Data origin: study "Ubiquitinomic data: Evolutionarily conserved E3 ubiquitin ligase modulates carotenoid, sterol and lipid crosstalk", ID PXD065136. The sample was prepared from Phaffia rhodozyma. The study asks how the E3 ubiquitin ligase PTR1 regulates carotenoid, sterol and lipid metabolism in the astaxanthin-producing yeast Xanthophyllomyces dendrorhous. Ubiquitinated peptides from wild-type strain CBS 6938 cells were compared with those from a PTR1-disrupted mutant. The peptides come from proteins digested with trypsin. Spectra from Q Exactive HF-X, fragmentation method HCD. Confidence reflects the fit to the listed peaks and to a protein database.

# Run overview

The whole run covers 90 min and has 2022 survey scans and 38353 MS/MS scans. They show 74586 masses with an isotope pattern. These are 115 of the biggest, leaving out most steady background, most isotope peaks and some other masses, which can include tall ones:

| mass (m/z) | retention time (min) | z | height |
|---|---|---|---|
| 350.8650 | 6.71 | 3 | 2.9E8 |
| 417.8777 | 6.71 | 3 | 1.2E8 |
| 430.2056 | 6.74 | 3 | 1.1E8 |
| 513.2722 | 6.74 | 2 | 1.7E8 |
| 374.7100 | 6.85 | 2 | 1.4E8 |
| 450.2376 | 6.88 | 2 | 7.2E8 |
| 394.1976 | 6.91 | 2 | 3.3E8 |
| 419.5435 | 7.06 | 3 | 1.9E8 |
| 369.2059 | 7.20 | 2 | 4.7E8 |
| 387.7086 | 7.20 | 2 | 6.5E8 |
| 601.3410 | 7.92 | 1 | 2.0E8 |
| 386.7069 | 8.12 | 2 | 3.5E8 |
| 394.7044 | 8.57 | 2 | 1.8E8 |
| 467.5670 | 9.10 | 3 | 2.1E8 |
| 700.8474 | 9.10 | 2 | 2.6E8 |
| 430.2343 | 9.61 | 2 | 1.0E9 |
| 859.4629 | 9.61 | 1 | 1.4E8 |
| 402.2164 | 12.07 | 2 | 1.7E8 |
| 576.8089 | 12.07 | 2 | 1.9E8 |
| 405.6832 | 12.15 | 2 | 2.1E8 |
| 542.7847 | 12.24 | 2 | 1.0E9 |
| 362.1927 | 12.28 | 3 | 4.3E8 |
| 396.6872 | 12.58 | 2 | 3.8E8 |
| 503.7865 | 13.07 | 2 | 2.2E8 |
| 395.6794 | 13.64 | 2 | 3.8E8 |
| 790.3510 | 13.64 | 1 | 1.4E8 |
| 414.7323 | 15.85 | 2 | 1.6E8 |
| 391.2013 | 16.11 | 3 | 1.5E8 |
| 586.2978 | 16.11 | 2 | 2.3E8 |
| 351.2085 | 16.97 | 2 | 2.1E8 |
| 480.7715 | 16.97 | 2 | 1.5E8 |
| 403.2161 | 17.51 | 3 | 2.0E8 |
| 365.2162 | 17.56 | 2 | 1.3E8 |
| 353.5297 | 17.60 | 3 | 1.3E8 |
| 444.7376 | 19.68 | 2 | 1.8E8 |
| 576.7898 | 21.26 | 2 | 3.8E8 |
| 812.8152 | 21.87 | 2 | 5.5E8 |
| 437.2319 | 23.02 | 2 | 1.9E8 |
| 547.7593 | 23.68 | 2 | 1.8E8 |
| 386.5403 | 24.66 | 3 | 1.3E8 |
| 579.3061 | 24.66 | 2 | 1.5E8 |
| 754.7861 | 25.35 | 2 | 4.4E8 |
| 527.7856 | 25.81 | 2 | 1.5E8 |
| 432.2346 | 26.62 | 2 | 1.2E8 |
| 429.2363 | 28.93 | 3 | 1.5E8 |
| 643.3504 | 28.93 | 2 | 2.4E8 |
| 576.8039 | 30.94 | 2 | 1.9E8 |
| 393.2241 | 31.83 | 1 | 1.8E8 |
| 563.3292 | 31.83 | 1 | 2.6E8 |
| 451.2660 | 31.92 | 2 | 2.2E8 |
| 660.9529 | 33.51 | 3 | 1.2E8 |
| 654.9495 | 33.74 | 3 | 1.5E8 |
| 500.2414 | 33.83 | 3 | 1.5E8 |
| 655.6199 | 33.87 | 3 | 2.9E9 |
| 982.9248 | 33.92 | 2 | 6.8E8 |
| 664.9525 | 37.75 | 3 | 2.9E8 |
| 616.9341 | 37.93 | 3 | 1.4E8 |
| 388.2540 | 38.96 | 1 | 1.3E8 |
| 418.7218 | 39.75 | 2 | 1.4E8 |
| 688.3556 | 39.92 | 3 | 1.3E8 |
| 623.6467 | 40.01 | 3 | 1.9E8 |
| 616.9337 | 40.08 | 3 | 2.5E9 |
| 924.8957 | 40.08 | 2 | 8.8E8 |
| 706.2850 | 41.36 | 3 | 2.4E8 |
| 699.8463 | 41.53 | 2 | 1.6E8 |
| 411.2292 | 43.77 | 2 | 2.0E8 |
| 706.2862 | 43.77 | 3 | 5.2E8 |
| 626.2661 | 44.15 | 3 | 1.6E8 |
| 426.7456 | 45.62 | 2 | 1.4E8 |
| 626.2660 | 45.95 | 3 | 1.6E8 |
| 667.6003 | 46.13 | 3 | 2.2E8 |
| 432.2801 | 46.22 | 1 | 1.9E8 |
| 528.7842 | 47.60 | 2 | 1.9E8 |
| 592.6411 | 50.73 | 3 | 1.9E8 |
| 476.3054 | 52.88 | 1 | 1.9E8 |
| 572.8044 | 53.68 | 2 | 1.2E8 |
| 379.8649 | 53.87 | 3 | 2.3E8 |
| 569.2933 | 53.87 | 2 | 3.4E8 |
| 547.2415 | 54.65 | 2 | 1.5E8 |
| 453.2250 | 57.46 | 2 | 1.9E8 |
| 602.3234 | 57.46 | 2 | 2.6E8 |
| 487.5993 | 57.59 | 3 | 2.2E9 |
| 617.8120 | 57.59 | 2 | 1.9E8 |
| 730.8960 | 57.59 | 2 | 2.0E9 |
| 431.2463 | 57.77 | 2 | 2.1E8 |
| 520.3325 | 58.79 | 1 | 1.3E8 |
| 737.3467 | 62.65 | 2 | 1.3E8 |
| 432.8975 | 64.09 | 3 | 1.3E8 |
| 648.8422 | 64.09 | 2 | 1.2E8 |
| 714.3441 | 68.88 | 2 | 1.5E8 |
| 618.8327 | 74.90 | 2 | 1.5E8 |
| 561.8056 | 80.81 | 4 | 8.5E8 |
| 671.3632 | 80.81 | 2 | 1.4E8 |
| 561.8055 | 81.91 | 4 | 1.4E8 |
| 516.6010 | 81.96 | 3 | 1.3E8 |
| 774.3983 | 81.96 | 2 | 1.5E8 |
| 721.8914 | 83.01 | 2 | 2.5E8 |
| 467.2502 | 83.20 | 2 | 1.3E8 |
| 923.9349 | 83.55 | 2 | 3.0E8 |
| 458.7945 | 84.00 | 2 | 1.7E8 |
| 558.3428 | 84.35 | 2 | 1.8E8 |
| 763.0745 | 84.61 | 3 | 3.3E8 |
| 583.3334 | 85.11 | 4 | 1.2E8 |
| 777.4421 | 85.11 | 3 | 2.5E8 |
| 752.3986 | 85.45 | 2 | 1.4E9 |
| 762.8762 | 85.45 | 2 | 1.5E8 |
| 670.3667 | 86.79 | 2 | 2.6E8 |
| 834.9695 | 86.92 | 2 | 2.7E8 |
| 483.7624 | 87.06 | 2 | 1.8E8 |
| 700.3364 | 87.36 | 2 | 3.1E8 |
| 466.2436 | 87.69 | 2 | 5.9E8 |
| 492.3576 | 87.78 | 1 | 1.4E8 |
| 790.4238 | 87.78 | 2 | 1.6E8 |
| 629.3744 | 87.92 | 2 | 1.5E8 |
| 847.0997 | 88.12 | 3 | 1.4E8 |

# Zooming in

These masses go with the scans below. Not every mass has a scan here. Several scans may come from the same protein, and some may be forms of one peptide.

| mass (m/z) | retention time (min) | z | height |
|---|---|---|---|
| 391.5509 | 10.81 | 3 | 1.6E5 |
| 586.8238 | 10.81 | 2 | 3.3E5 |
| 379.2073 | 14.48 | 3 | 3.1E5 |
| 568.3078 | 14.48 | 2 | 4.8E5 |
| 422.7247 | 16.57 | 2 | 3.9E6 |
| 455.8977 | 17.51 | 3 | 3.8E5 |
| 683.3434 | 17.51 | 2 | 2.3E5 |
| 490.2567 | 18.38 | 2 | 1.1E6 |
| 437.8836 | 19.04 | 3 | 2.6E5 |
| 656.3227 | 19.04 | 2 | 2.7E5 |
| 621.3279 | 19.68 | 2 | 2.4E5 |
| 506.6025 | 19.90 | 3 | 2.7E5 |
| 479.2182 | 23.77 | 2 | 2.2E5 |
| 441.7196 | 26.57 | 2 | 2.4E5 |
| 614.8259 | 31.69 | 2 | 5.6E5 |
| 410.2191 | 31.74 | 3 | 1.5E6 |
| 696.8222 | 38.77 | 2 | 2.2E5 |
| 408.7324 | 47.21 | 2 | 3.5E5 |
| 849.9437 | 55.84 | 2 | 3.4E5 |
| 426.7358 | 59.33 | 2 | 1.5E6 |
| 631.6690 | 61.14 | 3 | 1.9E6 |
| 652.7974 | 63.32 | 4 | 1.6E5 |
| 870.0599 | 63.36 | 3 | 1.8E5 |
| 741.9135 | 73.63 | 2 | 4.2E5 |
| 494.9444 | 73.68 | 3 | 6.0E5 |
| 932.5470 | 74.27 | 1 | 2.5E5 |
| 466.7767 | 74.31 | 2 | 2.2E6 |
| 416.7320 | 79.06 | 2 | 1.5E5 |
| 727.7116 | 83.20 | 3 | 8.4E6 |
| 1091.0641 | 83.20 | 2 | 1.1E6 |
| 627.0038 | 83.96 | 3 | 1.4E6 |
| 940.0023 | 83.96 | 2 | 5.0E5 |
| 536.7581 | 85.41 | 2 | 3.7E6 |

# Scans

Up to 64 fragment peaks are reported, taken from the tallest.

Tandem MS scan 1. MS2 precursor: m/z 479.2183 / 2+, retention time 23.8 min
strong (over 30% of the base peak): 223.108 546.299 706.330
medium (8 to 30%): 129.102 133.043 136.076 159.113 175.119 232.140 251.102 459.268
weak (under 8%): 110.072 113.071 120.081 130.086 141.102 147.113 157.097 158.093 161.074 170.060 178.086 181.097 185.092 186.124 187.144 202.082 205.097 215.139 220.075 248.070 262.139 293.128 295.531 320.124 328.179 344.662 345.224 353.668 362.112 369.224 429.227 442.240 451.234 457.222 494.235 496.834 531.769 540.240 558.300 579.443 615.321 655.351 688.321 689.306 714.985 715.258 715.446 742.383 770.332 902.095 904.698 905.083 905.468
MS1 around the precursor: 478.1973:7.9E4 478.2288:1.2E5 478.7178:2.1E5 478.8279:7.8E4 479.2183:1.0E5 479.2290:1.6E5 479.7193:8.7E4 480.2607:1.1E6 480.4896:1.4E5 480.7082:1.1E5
Peptide call: SYC[+57.0215]SNLGR selected as M+1 - firm, 99%
Peak assignments:
m/z 133.043: imm C(cam)
m/z 136.076: imm Y
m/z 158.093: y1-NH3
m/z 175.119: y1
m/z 202.082: internal-SN
m/z 220.075: internal-C[+57.0215]S-CO
m/z 223.108: a2
m/z 232.140: y2
m/z 248.070: internal-C[+57.0215]S
m/z 251.102: b2
m/z 344.662: y6-H2O(2+)
m/z 345.224: y3
m/z 353.668: y6(2+)
m/z 362.112: internal-C[+57.0215]SN
m/z 442.240: y4-NH3
m/z 459.268: y4
m/z 546.299: y5
m/z 688.321: y6-H2O
m/z 689.306: y6-NH3
m/z 706.330: y6

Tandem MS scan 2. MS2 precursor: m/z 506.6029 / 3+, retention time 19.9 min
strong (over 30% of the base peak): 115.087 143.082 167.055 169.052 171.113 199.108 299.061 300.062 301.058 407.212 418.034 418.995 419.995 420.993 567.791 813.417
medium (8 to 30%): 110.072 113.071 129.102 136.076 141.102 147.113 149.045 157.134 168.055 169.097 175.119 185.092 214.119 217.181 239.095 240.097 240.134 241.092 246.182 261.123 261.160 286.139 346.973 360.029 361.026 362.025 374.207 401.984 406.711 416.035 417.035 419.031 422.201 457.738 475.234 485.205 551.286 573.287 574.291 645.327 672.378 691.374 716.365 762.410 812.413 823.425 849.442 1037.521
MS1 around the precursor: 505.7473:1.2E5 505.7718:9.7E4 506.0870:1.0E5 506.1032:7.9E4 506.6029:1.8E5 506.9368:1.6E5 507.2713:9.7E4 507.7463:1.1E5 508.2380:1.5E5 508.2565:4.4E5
Peptide call: AALGAPSTSASK[+114.0429]ASGK - tentative, 60%; alternatively AALGAPSTSASKASGK[+114.0429] - speculative, 30%
The site of the modification is ambiguous.
Peak assignments, taking the likeliest candidate:
m/z 115.087: a2
m/z 129.102: y1-H2O
m/z 143.082: b2
m/z 147.113: y1
m/z 567.791: y11(2+)
m/z 691.374: y6
m/z 762.410: y7
m/z 849.442: y8
m/z 1037.521: y10

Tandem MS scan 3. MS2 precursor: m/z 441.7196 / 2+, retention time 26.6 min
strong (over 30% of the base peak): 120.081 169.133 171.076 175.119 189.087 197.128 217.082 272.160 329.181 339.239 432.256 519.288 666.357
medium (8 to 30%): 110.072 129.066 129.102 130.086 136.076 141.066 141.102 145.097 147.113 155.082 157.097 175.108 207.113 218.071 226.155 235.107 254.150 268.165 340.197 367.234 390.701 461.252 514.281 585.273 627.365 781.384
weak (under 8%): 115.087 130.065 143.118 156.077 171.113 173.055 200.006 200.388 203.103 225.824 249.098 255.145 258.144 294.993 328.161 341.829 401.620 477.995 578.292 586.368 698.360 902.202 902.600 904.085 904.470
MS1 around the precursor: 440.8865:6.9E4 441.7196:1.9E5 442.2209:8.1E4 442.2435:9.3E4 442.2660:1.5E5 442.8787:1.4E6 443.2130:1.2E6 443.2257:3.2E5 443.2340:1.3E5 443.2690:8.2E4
Peptide call: TDFSGTVR - firm, 98%
Peak assignments:
m/z 120.081: imm F
m/z 175.119: y1
m/z 189.087: a2
m/z 217.082: b2
m/z 258.144: internal-GTV
m/z 432.256: y4
m/z 519.288: y5
m/z 666.357: y6
m/z 781.384: y7

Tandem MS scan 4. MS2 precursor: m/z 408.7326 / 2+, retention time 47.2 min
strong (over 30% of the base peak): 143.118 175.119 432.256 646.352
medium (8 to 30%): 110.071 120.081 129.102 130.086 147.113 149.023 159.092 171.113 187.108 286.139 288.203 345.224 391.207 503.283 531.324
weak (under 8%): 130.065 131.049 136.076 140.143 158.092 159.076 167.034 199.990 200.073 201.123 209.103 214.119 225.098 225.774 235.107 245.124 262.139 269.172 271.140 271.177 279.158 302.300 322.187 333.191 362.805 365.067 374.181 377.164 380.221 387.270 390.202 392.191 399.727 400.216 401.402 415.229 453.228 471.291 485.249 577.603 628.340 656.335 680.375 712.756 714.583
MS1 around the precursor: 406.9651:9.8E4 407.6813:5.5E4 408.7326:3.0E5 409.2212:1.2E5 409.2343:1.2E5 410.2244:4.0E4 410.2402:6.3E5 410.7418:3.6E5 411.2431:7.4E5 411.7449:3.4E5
Peptide call: GIDVSGLR - firm, 99%
Peak assignments:
m/z 143.118: a2
m/z 158.092: y1-NH3
m/z 171.113: b2
m/z 175.119: y1
m/z 187.108: internal-VS
m/z 271.177: y2-NH3
m/z 286.139: b3
m/z 288.203: y2
m/z 345.224: y3
m/z 380.221: y7(2+)
m/z 399.727: p-H2O(2+)
m/z 400.216: p-NH3(2+)
m/z 415.229: y4-NH3
m/z 432.256: y4
m/z 531.324: y5
m/z 628.340: y6-H2O
m/z 646.352: y6

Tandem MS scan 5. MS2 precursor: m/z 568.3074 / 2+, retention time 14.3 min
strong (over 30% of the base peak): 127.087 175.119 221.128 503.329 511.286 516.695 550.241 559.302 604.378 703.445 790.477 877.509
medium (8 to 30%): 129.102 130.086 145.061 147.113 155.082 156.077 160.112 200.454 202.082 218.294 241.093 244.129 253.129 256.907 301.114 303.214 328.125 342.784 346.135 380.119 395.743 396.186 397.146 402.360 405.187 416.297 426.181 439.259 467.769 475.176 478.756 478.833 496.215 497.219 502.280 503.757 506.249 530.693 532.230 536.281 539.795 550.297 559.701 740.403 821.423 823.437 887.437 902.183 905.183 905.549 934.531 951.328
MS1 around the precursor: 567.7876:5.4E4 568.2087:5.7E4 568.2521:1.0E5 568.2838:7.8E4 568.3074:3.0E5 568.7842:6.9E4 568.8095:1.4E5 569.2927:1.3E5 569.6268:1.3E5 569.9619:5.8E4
Peptide call: GGSGSSVTSLKR - firm, 99%
Peak assignments:
m/z 145.061: internal-GS
m/z 175.119: y1
m/z 202.082: b3
m/z 241.093: b4-H2O
m/z 303.214: y2
m/z 328.125: b5-H2O
m/z 346.135: b5
m/z 395.743: y7(2+)
m/z 416.297: y3
m/z 439.259: y8(2+)
m/z 467.769: y9(2+)
m/z 502.280: y10-H2O(2+)
m/z 503.329: y4
m/z 511.286: y10(2+)
m/z 539.795: y11(2+)
m/z 559.302: p-H2O(2+)
m/z 604.378: y5
m/z 703.445: y6
m/z 790.477: y7
m/z 877.509: y8
m/z 934.531: y9

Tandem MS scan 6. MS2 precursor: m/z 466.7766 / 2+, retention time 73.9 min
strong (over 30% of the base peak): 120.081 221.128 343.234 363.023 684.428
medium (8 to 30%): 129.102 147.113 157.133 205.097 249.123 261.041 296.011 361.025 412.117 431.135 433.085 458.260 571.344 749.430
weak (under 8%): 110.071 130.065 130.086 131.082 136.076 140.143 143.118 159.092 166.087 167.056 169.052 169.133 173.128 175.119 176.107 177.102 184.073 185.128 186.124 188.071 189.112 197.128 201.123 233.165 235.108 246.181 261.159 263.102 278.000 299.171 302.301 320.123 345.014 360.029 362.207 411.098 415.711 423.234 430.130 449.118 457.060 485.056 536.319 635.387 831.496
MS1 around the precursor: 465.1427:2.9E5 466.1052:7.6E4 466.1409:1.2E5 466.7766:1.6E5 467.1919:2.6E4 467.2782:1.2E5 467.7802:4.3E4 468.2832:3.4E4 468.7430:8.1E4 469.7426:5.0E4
Peptide call: TFLIDPVK - firm, 99%
Peak assignments:
m/z 120.081: imm F
m/z 129.102: y1-H2O
m/z 130.086: y1-NH3
m/z 147.113: y1
m/z 169.133: internal-PV-CO
m/z 197.128: internal-PV
m/z 221.128: a2
m/z 233.165: internal-FL-CO
m/z 246.181: y2
m/z 249.123: b2
m/z 261.159: internal-FL
m/z 343.234: y3
m/z 362.207: b3
m/z 458.260: y4
m/z 571.344: y5
m/z 684.428: y6
m/z 831.496: y7
Looks chimeric with: ALNVLFTR, charge 2, m/z 467.28; its peaks: y1 175.119, b2 185.128, b3 299.171, y3 423.234, y4 536.319, y5 635.387, y6 749.430

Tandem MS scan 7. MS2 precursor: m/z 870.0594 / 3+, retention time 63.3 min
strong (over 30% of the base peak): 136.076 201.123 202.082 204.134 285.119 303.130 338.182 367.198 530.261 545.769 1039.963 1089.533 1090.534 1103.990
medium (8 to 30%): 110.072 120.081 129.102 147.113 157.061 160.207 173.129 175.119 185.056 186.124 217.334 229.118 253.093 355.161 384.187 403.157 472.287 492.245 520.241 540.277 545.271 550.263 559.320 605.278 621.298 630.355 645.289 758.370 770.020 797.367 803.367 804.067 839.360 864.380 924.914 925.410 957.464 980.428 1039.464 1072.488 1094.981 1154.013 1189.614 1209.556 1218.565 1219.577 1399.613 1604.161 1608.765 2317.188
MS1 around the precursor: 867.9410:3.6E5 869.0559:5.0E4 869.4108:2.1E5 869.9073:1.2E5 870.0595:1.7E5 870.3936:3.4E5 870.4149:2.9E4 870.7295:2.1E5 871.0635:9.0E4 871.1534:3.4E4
Peptide call: SNTVETQHEEMIHDAQIDYYGK - firm, 99%
Peak assignments:
m/z 110.072: imm H
m/z 129.102: y1-H2O
m/z 136.076: imm Y
m/z 147.113: y1
m/z 173.129: internal-TV-CO
m/z 185.056: b2-NH3
m/z 186.124: y2-H2O
m/z 201.123: internal-TV
m/z 202.082: b2
m/z 204.134: y2
m/z 229.118: internal-VE
m/z 253.093: internal-HD
m/z 285.119: b3-H2O
m/z 303.130: b3
m/z 367.198: y3
m/z 384.187: b4-H2O
m/z 520.241: internal-QIDY
m/z 530.261: y4
m/z 605.278: y10(2+)
m/z 645.289: y5
m/z 758.370: y6
m/z 864.380: p-NH3(3+)
m/z 924.914: y15(2+)
m/z 925.410: y15(2+) iso1
m/z 957.464: y8
m/z 980.428: y16-NH3(2+)
m/z 1039.464: y17(2+)
m/z 1039.963: b18(2+)
m/z 1072.488: y9
m/z 1094.981: y18-H2O(2+)
m/z 1103.990: y18(2+)
m/z 1209.556: y10
m/z 1399.613: b12

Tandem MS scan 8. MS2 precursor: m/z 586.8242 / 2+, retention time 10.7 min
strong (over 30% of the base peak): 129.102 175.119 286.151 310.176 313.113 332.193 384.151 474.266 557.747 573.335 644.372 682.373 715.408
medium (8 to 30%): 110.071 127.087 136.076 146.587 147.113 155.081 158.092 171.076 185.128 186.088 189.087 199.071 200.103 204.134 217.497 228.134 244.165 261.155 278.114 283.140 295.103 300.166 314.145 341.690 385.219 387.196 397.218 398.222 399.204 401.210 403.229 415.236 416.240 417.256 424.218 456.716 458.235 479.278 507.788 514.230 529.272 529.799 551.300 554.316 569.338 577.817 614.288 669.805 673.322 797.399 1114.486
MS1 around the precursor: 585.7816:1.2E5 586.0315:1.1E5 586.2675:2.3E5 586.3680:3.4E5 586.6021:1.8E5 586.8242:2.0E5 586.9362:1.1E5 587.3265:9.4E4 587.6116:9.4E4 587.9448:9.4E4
Peptide call: ASGK[+114.0429]AAVAAAGGK - firm, 99%
Peak assignments:
m/z 129.102: y1-H2O
m/z 147.113: y1
m/z 186.088: internal-AGG
m/z 200.103: internal-AAG
m/z 204.134: y2
m/z 261.155: y3
m/z 332.193: y4
m/z 385.219: internal-K[+114.0429]AA
m/z 387.196: internal-SGK[+114.0429]
m/z 403.229: y5
m/z 458.235: b4
m/z 474.266: y6
m/z 479.278: y10(2+)
m/z 507.788: y11(2+)
m/z 529.272: b5
m/z 551.300: y12(2+)
m/z 573.335: y7
m/z 577.817: p-H2O(2+)
m/z 644.372: y8
m/z 715.408: y9

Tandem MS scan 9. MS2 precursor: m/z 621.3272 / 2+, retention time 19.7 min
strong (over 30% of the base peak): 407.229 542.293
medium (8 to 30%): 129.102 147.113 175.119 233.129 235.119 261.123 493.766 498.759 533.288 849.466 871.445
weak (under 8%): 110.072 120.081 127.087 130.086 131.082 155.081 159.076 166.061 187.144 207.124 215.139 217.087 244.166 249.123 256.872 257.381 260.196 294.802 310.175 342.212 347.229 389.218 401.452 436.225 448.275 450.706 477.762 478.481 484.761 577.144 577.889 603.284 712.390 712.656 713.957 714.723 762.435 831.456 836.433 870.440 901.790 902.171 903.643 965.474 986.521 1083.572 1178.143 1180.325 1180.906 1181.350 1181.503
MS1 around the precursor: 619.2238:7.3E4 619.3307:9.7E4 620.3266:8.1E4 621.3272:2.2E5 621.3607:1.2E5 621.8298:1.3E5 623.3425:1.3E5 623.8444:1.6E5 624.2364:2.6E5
Peptide call: SAPHSTNVTSLK - firm, 99%
Peak assignments:
m/z 110.072: imm H
m/z 129.102: y1-H2O
m/z 130.086: y1-NH3
m/z 131.082: a2
m/z 147.113: y1
m/z 159.076: b2
m/z 260.196: y2
m/z 347.229: y3
m/z 448.275: y4
m/z 484.761: y9-H2O(2+)
m/z 493.766: y9(2+)
m/z 533.288: y10-H2O(2+)
m/z 542.293: y10(2+)
m/z 762.435: y7
m/z 831.456: y8-H2O
m/z 849.466: y8
m/z 986.521: y9
m/z 1083.572: y10

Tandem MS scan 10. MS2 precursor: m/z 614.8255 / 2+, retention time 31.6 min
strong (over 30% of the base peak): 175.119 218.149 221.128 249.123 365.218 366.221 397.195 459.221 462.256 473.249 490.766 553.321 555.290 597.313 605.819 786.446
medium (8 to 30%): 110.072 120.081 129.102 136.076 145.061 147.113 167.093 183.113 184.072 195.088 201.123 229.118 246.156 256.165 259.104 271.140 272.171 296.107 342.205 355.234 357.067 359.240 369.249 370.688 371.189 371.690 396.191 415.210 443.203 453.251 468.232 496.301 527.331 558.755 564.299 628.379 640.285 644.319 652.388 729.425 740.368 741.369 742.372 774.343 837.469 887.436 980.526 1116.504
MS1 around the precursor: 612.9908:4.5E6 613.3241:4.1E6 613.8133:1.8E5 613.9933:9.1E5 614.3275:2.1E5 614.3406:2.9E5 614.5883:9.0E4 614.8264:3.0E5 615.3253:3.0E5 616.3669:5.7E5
Peptide call: TFGHGTTPAAIR - firm, 99%
Peak assignments:
m/z 110.072: imm H
m/z 120.081: imm F
m/z 175.119: y1
m/z 221.128: a2
m/z 249.123: b2
m/z 256.165: internal-AAI
m/z 359.240: y3
m/z 365.218: y7(2+)
m/z 415.210: a4
m/z 443.203: b4
m/z 453.251: y9-H2O(2+)
m/z 462.256: y9(2+)
m/z 490.766: y10(2+)
m/z 527.331: y5
m/z 555.290: y11-H2O(2+)
m/z 564.299: y11(2+)
m/z 605.819: p-H2O(2+)
m/z 628.379: y6
m/z 729.425: y7
m/z 786.446: y8
m/z 980.526: y10

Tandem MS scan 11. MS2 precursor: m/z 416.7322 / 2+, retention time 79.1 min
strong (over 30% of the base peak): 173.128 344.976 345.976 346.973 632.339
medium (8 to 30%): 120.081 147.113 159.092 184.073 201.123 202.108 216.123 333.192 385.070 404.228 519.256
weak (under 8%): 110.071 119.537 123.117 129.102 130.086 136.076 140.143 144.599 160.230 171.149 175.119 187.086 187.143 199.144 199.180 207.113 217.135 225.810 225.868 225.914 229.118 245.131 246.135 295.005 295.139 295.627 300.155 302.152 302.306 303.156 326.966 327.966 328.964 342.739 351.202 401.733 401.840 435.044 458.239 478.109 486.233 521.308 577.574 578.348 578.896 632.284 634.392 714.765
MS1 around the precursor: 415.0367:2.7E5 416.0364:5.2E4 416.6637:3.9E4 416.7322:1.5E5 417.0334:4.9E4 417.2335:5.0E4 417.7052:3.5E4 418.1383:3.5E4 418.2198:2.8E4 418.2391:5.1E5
Peptide call: SLLDAWK - firm, 98%
Peak assignments:
m/z 129.102: y1-H2O
m/z 130.086: y1-NH3
m/z 147.113: y1
m/z 159.092: imm W
m/z 173.128: a2
m/z 201.123: b2
m/z 300.155: internal-LDA
m/z 333.192: y2
m/z 404.228: y3
m/z 486.233: internal-LDAW
m/z 519.256: y4
m/z 632.339: y5

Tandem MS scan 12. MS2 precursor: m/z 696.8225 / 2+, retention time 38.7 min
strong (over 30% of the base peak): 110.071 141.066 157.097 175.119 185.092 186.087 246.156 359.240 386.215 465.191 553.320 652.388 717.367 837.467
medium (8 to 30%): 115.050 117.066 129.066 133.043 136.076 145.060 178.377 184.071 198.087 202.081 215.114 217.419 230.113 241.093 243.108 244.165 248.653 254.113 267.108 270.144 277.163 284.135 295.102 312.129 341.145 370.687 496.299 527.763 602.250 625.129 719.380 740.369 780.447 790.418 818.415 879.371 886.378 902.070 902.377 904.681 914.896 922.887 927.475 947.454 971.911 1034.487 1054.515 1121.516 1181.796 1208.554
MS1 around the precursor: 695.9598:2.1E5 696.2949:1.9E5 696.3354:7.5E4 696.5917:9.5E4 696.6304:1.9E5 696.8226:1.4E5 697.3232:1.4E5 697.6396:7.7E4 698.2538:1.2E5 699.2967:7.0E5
Peptide call: SPSSSETPSFPNR - firm, 99%
Peak assignments:
m/z 157.097: a2
m/z 175.119: y1
m/z 185.092: b2
m/z 254.113: b3-H2O
m/z 341.145: b4-H2O
m/z 386.215: y3
m/z 717.367: y6
m/z 818.415: y7
m/z 947.454: y8
m/z 1034.487: y9
m/z 1121.516: y10
m/z 1208.554: y11

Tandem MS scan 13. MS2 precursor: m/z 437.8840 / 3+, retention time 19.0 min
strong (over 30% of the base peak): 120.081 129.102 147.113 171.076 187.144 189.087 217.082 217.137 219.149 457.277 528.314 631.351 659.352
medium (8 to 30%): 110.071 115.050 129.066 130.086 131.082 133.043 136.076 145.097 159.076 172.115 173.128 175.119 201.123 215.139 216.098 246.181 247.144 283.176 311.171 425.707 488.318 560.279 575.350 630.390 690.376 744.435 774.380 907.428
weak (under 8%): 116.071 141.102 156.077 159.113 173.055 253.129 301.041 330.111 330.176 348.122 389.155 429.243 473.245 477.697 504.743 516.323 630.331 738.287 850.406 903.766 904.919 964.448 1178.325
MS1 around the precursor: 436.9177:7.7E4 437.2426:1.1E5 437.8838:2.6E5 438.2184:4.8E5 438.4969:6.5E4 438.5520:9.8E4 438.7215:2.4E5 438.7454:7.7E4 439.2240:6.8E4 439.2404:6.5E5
Peptide call: FVTGGC[+57.0215]DSK[+114.0429]VK - firm, 99%
Peak assignments:
m/z 120.081: imm F
m/z 129.102: y1-H2O
m/z 130.086: y1-NH3
m/z 133.043: imm C(cam)
m/z 147.113: y1
m/z 216.098: internal-TGG
m/z 219.149: a2
m/z 246.181: y2
m/z 247.144: b2
m/z 330.176: b3-H2O
m/z 425.707: y6(2+)
m/z 429.243: internal-SK[+114.0429]V
m/z 488.318: y3
m/z 575.350: y4
m/z 690.376: y5
m/z 850.406: y6
m/z 907.428: y7
m/z 964.448: y8
Looks chimeric with: TDMAPGGVK, charge 2, m/z 438.22; its peaks: b2 217.082, b3 348.122, y5 457.277, y6 528.314, y7 659.352, y8 774.380

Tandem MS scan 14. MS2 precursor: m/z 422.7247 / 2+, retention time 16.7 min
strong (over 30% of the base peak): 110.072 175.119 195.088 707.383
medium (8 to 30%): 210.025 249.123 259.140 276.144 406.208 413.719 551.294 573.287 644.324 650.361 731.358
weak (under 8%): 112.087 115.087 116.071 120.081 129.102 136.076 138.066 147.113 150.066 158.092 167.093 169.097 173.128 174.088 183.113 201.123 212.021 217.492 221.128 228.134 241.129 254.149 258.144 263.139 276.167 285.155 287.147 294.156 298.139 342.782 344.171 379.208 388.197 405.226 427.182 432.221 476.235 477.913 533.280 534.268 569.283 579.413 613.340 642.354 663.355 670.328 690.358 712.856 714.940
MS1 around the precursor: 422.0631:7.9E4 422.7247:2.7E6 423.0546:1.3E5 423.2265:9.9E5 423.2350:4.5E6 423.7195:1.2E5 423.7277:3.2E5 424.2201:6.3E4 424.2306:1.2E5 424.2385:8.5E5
Peptide call: HGVQFTR - firm, 99%
Peak assignments:
m/z 110.072: imm H
m/z 112.087: imm R-NH3
m/z 120.081: imm F
m/z 158.092: y1-NH3
m/z 167.093: a2
m/z 175.119: y1
m/z 195.088: b2
m/z 221.128: internal-FT-CO
m/z 228.134: internal-VQ
m/z 249.123: internal-FT
m/z 259.140: y2-NH3
m/z 276.144: b3-H2O
m/z 276.167: y2
m/z 285.155: internal-GVQ
m/z 294.156: b3
m/z 405.226: y3-H2O
m/z 406.208: y3-NH3
m/z 413.719: p-H2O(2+)
m/z 432.221: internal-GVQF
m/z 533.280: y4-H2O
m/z 534.268: y4-NH3
m/z 551.294: y4
m/z 569.283: b5
m/z 650.361: y5
m/z 670.328: b6
m/z 690.358: y6-NH3
m/z 707.383: y6

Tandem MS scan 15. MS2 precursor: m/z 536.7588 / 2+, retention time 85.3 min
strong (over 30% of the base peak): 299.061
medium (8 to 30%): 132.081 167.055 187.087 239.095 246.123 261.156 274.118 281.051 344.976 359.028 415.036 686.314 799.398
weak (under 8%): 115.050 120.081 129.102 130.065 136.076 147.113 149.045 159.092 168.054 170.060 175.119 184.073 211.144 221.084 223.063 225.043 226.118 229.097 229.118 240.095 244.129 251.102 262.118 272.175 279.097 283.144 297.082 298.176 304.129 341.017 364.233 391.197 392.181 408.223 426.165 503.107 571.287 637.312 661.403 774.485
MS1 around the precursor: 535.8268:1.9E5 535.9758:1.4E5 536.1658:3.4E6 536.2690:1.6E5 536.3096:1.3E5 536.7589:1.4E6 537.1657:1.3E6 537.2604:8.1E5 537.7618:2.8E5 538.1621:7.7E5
Peptide call: SWIDYFNK - firm, 99%
Peak assignments:
m/z 120.081: imm F
m/z 129.102: y1-H2O
m/z 136.076: imm Y
m/z 147.113: y1
m/z 159.092: imm W
m/z 244.129: y2-NH3
m/z 246.123: a2
m/z 261.156: y2
m/z 274.118: b2
m/z 391.197: y3-NH3
m/z 392.181: internal-IDY
m/z 408.223: y3
m/z 426.165: internal-DYF
m/z 571.287: y4
m/z 686.314: y5
m/z 799.398: y6

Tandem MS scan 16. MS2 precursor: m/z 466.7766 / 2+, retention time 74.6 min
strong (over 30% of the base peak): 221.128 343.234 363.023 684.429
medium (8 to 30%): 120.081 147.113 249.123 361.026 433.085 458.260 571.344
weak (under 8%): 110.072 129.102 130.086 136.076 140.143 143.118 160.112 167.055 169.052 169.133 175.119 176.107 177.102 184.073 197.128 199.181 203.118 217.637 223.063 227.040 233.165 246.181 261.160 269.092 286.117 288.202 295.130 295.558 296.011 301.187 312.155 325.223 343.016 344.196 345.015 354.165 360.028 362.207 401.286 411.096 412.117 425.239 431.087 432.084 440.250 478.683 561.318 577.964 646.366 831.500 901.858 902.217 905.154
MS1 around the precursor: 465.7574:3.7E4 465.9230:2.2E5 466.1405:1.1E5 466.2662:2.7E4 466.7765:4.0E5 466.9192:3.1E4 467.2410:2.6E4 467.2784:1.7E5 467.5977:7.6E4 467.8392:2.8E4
The same precursor as scan 6. The peaks in common include that scan's b3, y1, y2, y3, y4, y5, y6 and y7.
Peptide call: TFLIDPVK - firm, 99%
Peak assignments:
m/z 120.081: imm F
m/z 129.102: y1-H2O
m/z 130.086: y1-NH3
m/z 147.113: y1
m/z 169.133: internal-PV-CO
m/z 197.128: internal-PV
m/z 221.128: a2
m/z 233.165: internal-FL-CO
m/z 246.181: y2
m/z 249.123: b2
m/z 261.160: internal-FL
m/z 312.155: internal-DPV
m/z 325.223: y3-H2O
m/z 343.234: y3
m/z 344.196: b3-H2O
m/z 362.207: b3
m/z 425.239: internal-IDPV
m/z 440.250: y4-H2O
m/z 458.260: y4
m/z 571.344: y5
m/z 684.429: y6
m/z 831.500: y7

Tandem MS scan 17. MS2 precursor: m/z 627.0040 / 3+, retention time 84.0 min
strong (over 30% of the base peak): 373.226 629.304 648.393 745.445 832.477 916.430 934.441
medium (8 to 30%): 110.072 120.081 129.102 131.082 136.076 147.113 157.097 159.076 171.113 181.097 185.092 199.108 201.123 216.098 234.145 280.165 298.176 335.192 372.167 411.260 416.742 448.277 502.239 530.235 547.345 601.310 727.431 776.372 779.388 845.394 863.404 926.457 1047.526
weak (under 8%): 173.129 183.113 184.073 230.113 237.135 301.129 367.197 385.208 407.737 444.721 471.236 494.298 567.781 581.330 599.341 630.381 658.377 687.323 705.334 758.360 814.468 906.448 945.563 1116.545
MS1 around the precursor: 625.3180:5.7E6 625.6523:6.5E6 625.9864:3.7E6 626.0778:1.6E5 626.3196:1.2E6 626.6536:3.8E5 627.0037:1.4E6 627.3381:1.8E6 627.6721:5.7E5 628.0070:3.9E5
Peptide call: SAAYHVFSALSPTVLTSK - firm, 99%
Peak assignments:
m/z 110.072: imm H
m/z 120.081: imm F
m/z 129.102: y1-H2O
m/z 131.082: a2
m/z 136.076: imm Y
m/z 147.113: y1
m/z 157.097: internal-SP-CO
m/z 159.076: b2
m/z 171.113: internal-PT-CO
m/z 173.129: internal-LS-CO
m/z 181.097: internal-PT-H2O
m/z 183.113: internal-LS-H2O
m/z 185.092: internal-SP
m/z 199.108: internal-PT
m/z 201.123: internal-LS
m/z 230.113: b3
m/z 234.145: y2
m/z 237.135: internal-HV
m/z 280.165: internal-LSP-H2O
m/z 298.176: internal-LSP
m/z 301.129: internal-YH
m/z 335.192: y3
m/z 372.167: internal-AYH
m/z 373.226: y7(2+)
m/z 385.208: internal-SPTV
m/z 407.737: y8-H2O(2+)
m/z 411.260: internal-PTVL
m/z 416.742: y8(2+)
m/z 448.277: y4
m/z 471.236: internal-AYHV
m/z 502.239: a5
m/z 530.235: b5
m/z 547.345: y5
m/z 567.781: b11(2+)
m/z 599.341: internal-PTVLTS
m/z 601.310: a6
m/z 629.304: b6
m/z 630.381: y6-H2O
m/z 648.393: y6
m/z 727.431: y7-H2O
m/z 745.445: y7
m/z 758.360: b7-H2O
m/z 776.372: b7
m/z 814.468: y8-H2O
m/z 832.477: y8
m/z 845.394: b8-H2O
m/z 863.404: b8
m/z 906.448: a9
m/z 916.430: b9-H2O
m/z 934.441: b9
m/z 945.563: y9
m/z 1047.526: b10
m/z 1116.545: b11-H2O

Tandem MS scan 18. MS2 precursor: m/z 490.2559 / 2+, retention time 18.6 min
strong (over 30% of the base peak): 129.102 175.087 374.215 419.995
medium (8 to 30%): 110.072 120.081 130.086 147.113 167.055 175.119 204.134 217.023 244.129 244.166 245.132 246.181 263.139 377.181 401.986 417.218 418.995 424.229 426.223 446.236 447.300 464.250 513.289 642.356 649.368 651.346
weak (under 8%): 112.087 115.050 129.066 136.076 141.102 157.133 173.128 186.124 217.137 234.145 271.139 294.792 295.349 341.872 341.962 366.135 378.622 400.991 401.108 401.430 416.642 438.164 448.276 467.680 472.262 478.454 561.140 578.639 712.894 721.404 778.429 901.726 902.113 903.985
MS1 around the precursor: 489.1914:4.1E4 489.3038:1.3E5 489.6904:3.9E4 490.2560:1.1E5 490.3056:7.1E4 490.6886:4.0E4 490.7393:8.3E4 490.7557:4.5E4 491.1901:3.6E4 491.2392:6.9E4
Relative to scan 5, the neutral mass is about 156.10 Da lighter. Moved by the same mass: scan 5's y2 to 147.113 (y1 here), y5 to 448.276 (y4 here), y8 to 721.404 (y7 here), y9 to 778.429 (y8 here).
Peptide call: GGSGSSVTSLK - good, 90%
Peak assignments:
m/z 115.050: b2
m/z 129.102: y1-H2O
m/z 130.086: y1-NH3
m/z 147.113: y1
m/z 424.229: y9-H2O(2+)
m/z 448.276: y4
m/z 721.404: y7
m/z 778.429: y8

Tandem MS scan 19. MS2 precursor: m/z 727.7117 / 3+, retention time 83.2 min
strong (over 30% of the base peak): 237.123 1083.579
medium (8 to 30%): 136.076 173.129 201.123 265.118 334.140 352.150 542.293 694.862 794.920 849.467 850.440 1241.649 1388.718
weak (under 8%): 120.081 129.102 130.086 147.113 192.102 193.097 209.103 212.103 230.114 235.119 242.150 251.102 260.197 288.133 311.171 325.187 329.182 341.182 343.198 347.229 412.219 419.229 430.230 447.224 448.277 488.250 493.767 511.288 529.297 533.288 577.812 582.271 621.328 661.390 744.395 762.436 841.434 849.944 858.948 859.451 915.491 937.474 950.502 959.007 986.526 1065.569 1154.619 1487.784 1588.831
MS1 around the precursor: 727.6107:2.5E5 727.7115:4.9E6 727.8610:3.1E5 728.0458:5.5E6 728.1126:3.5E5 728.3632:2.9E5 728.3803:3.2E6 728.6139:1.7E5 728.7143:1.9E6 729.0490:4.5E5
Against scan 9, this peptide measures about 939.47 Da heavier. Shared peaks include scan 9's y3, y4, y7, y8, y9, y9(2+), y10 and y10(2+).
Peptide call: TYSLQTVFSAPHSTNVTSLK - firm, 99%
Peak assignments:
m/z 120.081: imm F
m/z 129.102: y1-H2O
m/z 130.086: y1-NH3
m/z 136.076: imm Y
m/z 147.113: y1
m/z 173.129: internal-SL-CO
m/z 201.123: internal-SL
m/z 212.103: internal-QT-H2O
m/z 230.114: internal-QT
m/z 235.119: internal-PH
m/z 237.123: a2
m/z 242.150: internal-LQ
m/z 251.102: internal-YS
m/z 260.197: y2
m/z 265.118: b2
m/z 311.171: internal-SLQ-H2O
m/z 325.187: internal-LQT-H2O
m/z 329.182: internal-SLQ
m/z 334.140: b3-H2O
m/z 343.198: internal-LQT
m/z 347.229: y3
m/z 352.150: b3
m/z 430.230: internal-SLQT
m/z 447.224: b4-H2O
m/z 448.277: y4
m/z 493.767: y9(2+)
m/z 533.288: y10-H2O(2+)
m/z 542.293: y10(2+)
m/z 577.812: y11(2+)
m/z 621.328: y12(2+)
m/z 661.390: y6
m/z 694.862: y13(2+)
m/z 744.395: y14(2+)
m/z 762.436: y7
m/z 794.920: y15(2+)
m/z 849.467: y8
m/z 849.944: y16-H2O(2+)
m/z 850.440: y16-NH3(2+)
m/z 858.948: y16(2+)
m/z 859.451: y16(2+) iso1
m/z 915.491: y17(2+)
m/z 950.502: y18-NH3(2+)
m/z 959.007: y18(2+)
m/z 986.526: y9
m/z 1065.569: y10-H2O
m/z 1083.579: y10
m/z 1154.619: y11
m/z 1241.649: y12
m/z 1388.718: y13
m/z 1487.784: y14
m/z 1588.831: y15

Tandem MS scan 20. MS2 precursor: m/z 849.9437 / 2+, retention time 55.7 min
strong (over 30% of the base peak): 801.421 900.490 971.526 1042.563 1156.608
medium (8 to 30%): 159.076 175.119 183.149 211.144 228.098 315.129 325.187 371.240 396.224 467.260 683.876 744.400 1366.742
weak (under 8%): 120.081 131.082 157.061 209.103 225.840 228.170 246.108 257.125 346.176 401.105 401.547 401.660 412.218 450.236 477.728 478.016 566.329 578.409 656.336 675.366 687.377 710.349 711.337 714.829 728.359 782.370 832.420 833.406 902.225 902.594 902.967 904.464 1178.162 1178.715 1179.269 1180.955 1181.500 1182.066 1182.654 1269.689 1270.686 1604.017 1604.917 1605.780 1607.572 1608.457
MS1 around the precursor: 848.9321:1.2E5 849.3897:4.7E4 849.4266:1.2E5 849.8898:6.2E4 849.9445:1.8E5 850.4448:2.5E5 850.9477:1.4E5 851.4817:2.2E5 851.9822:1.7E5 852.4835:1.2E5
Peptide call: SASSPLNAAVGGTNTPVR - firm, 99%
Peak assignments:
m/z 131.082: a2
m/z 159.076: b2
m/z 175.119: y1
m/z 183.149: internal-PL-CO
m/z 211.144: internal-PL
m/z 228.098: b3-H2O
m/z 246.108: b3
m/z 257.125: internal-NAA
m/z 315.129: b4-H2O
m/z 325.187: internal-PLN
m/z 371.240: y3
m/z 396.224: internal-PLNA
m/z 412.218: internal-SPLN
m/z 467.260: internal-PLNAA
m/z 566.329: internal-PLNAAV
m/z 675.366: y14-NH3(2+)
m/z 683.876: y14(2+)
m/z 687.377: y6
m/z 710.349: b8-H2O
m/z 711.337: b8-NH3
m/z 728.359: b8
m/z 744.400: y7
m/z 782.370: b9-NH3
m/z 801.421: y8
m/z 900.490: y9
m/z 971.526: y10
m/z 1042.563: y11
m/z 1156.608: y12
m/z 1269.689: y13
m/z 1270.686: y13 iso1
m/z 1366.742: y14

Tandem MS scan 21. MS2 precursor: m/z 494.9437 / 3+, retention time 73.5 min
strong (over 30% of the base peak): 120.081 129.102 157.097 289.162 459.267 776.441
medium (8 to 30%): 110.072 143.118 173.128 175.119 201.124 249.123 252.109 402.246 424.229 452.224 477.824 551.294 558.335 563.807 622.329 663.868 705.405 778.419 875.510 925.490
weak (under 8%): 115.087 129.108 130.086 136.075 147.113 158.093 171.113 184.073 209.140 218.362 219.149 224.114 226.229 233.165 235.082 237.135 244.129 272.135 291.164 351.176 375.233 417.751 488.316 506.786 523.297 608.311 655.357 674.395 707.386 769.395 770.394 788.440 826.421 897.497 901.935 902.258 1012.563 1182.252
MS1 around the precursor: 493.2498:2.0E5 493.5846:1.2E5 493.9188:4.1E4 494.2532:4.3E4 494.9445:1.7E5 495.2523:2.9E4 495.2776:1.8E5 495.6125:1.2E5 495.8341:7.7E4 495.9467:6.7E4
Peptide call: GVSINHVAFVGIGGR - firm, 99%
Peak assignments:
m/z 110.072: imm H
m/z 120.081: imm F
m/z 129.102: a2
m/z 143.118: internal-VA-CO
m/z 157.097: b2
m/z 158.093: y1-NH3
m/z 171.113: internal-VA
m/z 173.128: internal-SI-CO
m/z 175.119: y1
m/z 201.124: internal-SI
m/z 209.140: internal-HV-CO
m/z 224.114: internal-NH-CO
m/z 237.135: internal-HV
m/z 244.129: b3
m/z 252.109: internal-NH
m/z 272.135: y3-NH3
m/z 289.162: y3
m/z 351.176: internal-NHV
m/z 402.246: y4
m/z 452.224: internal-SINH
m/z 459.267: y5
m/z 506.786: y10(2+)
m/z 558.335: y6
m/z 563.807: y11(2+)
m/z 608.311: b6
m/z 655.357: y13-NH3(2+)
m/z 663.868: y13(2+)
m/z 705.405: y7
m/z 707.386: b7
m/z 776.441: y8
m/z 778.419: b8
m/z 875.510: y9
m/z 897.497: a9
m/z 925.490: b9
m/z 1012.563: y10

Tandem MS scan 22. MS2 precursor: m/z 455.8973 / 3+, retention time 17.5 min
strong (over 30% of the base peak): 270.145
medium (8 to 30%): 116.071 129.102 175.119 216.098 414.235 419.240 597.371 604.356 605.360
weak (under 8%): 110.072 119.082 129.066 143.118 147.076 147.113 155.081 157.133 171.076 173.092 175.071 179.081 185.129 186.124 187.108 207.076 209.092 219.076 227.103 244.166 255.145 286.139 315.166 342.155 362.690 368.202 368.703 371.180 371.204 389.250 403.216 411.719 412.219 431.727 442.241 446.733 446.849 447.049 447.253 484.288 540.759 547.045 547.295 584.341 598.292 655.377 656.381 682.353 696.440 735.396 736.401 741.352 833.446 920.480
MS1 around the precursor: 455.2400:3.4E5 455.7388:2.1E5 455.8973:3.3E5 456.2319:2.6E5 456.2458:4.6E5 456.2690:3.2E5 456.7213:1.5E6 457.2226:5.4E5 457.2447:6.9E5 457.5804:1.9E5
Peptide call: LATC[+57.0215]SSDK[+114.0429]TIR - good, 90%
Peak assignments:
m/z 157.133: a2
m/z 175.119: y1
m/z 185.129: b2
m/z 186.124: y3-H2O(2+)
m/z 389.250: y3
m/z 540.759: y8(2+)
m/z 833.446: y6
m/z 920.480: y7
Looks chimeric with: TNVLISHK, charge 2, m/z 456.27; its peaks: y1 147.113, b2 216.098, b3 315.166, y3 371.204, y4 484.288, y5 597.371, y6 696.440

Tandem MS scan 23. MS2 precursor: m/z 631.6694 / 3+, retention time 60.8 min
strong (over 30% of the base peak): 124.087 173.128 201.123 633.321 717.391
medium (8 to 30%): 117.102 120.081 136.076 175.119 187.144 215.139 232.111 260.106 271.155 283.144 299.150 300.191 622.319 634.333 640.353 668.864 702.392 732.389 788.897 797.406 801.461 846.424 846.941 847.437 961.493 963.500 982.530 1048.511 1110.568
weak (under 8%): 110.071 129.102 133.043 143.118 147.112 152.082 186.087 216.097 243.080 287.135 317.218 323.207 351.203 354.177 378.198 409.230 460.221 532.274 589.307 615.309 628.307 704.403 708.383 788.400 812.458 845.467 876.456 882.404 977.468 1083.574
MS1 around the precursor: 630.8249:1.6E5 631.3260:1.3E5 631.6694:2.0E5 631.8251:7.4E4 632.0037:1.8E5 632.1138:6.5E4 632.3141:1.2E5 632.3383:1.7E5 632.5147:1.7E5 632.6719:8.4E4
Peptide call: TVVC[+57.0215]PGPVTHLVPGTGSSK - firm, 99%
Peak assignments:
m/z 110.071: imm H
m/z 129.102: y1-H2O
m/z 133.043: imm C(cam)
m/z 147.112: y1
m/z 173.128: a2
m/z 201.123: b2
m/z 216.097: internal-GTG
m/z 232.111: internal-VC[+57.0215]-CO
m/z 260.106: internal-VC[+57.0215]
m/z 300.191: b3
m/z 351.203: internal-PGPV
m/z 378.198: y4
m/z 460.221: b4
m/z 589.307: internal-PGPVTH
m/z 615.309: y7-H2O
m/z 633.321: y7
m/z 640.353: y13(2+)
m/z 668.864: y14(2+)
m/z 708.383: y15-H2O(2+)
m/z 717.391: y15(2+)
m/z 732.389: y8
m/z 788.400: y16-H2O(2+)
m/z 788.897: y16-NH3(2+)
m/z 797.406: y16(2+)
m/z 845.467: y9
m/z 846.941: y17(2+)
m/z 847.437: y17(2+) iso1
m/z 982.530: y10
m/z 1083.574: y11

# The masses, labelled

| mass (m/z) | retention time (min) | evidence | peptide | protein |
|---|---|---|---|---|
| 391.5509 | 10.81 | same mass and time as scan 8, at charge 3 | ASGK[+114.0429]AAVAAAGGK | Wd40 repeat-like protein (A0A0F7SPD0) |
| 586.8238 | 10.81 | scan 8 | ASGK[+114.0429]AAVAAAGGK | Wd40 repeat-like protein (A0A0F7SPD0) |
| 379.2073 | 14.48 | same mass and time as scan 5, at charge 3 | GGSGSSVTSLKR | DNA replication checkpoint mediator, MRC1 domain (A0A0F7SM66) |
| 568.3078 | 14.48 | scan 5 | GGSGSSVTSLKR | DNA replication checkpoint mediator, MRC1 domain (A0A0F7SM66) |
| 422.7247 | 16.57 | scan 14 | HGVQFTR | WD40 repeat protein (A0A0F7SS55) |
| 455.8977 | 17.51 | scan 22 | LATC[+57.0215]SSDK[+114.0429]TIR | Wd40 repeat-like protein (A0A0F7SPD0) |
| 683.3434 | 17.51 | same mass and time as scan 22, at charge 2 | LATC[+57.0215]SSDK[+114.0429]TIR | Wd40 repeat-like protein (A0A0F7SPD0) |
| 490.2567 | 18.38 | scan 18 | GGSGSSVTSLK | DNA replication checkpoint mediator, MRC1 domain (A0A0F7SM66) |
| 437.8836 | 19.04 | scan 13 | FVTGGC[+57.0215]DSK[+114.0429]VK | Wd40 repeat-like protein (A0A0F7SPD0) |
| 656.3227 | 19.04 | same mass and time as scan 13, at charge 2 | FVTGGC[+57.0215]DSK[+114.0429]VK | Wd40 repeat-like protein (A0A0F7SPD0) |
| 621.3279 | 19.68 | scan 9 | SAPHSTNVTSLK | WD40 repeat protein (A0A0F7SS55) |
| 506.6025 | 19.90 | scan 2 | AALGAPSTSASK[+114.0429]ASGK (site uncertain) | Wd40 repeat-like protein (A0A0F7SPD0) |
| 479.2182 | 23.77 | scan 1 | SYC[+57.0215]SNLGR selected as M+1 | FACT complex subunit (A0A0F7SS32) |
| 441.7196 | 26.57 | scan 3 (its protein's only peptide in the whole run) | TDFSGTVR | Chromosome segregation in meiosis protein (A0A0F7SUE6) (rests on one peptide) |
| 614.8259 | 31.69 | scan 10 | TFGHGTTPAAIR | DNA replication checkpoint mediator, MRC1 domain (A0A0F7SM66) |
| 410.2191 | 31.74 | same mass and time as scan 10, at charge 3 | TFGHGTTPAAIR | DNA replication checkpoint mediator, MRC1 domain (A0A0F7SM66) |
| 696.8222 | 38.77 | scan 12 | SPSSSETPSFPNR | Cytochrome c oxidase, subunit VIb/COX12 (A0A0F7SQ68) |
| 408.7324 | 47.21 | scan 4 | GIDVSGLR | Cytochrome c oxidase, subunit VIb/COX12 (A0A0F7SQ68) |
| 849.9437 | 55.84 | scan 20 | SASSPLNAAVGGTNTPVR | WD40 repeat protein (A0A0F7SS55) |
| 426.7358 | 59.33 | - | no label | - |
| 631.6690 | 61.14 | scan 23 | TVVC[+57.0215]PGPVTHLVPGTGSSK | WD40 repeat protein (A0A0F7SS55) |
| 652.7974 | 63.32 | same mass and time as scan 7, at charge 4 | SNTVETQHEEMIHDAQIDYYGK | Wd40 repeat-like protein (A0A0F7SPD0) |
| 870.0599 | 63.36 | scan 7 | SNTVETQHEEMIHDAQIDYYGK | Wd40 repeat-like protein (A0A0F7SPD0) |
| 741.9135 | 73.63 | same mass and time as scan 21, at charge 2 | GVSINHVAFVGIGGR | WD40 repeat protein (A0A0F7SS55) |
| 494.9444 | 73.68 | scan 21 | GVSINHVAFVGIGGR | WD40 repeat protein (A0A0F7SS55) |
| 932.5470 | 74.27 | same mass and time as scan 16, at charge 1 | TFLIDPVK | FACT complex subunit (A0A0F7SS32) |
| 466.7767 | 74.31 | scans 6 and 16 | TFLIDPVK | FACT complex subunit (A0A0F7SS32) |
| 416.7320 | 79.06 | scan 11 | SLLDAWK | FACT complex subunit (A0A0F7SS32) |
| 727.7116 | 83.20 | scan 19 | TYSLQTVFSAPHSTNVTSLK | WD40 repeat protein (A0A0F7SS55) |
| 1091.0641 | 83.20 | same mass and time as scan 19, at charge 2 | TYSLQTVFSAPHSTNVTSLK | WD40 repeat protein (A0A0F7SS55) |
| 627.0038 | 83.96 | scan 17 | SAAYHVFSALSPTVLTSK | WD40 repeat protein (A0A0F7SS55) |
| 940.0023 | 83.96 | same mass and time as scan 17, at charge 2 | SAAYHVFSALSPTVLTSK | WD40 repeat protein (A0A0F7SS55) |
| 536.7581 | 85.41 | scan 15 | SWIDYFNK | Cytochrome c oxidase, subunit VIb/COX12 (A0A0F7SQ68) |

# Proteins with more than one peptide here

- Scans 1, 6, 11 and 16: 3 peptides of FACT complex subunit (A0A0F7SS32, Phaffia rhodozyma). These scans cover residues 17-23 and 295-310 of its 1036 residues.
- Scans 2, 7, 8, 13 and 22: 5 peptides of Wd40 repeat-like protein (A0A0F7SPD0, Phaffia rhodozyma). These scans cover residues 18-39, 41-51, 106-130 and 228-238 of its 356 residues.
- Scans 4, 12 and 15: 3 peptides of Cytochrome c oxidase, subunit VIb/COX12 (A0A0F7SQ68, Phaffia rhodozyma). These scans cover residues 2-14, 60-67 and 86-93 of its 107 residues.
- Scans 5, 10 and 18: 3 peptides of DNA replication checkpoint mediator, MRC1 domain (A0A0F7SM66, Phaffia rhodozyma). These scans cover residues 676-687 and 1591-1602 of its 1643 residues.
- Scans 9, 14, 17, 19, 20, 21 and 23: 7 peptides of WD40 repeat protein (A0A0F7SS55, Phaffia rhodozyma). These scans cover residues 165-183, 319-325, 570-589, 691-705, 763-780 and 1039-1056 of its 1083 residues.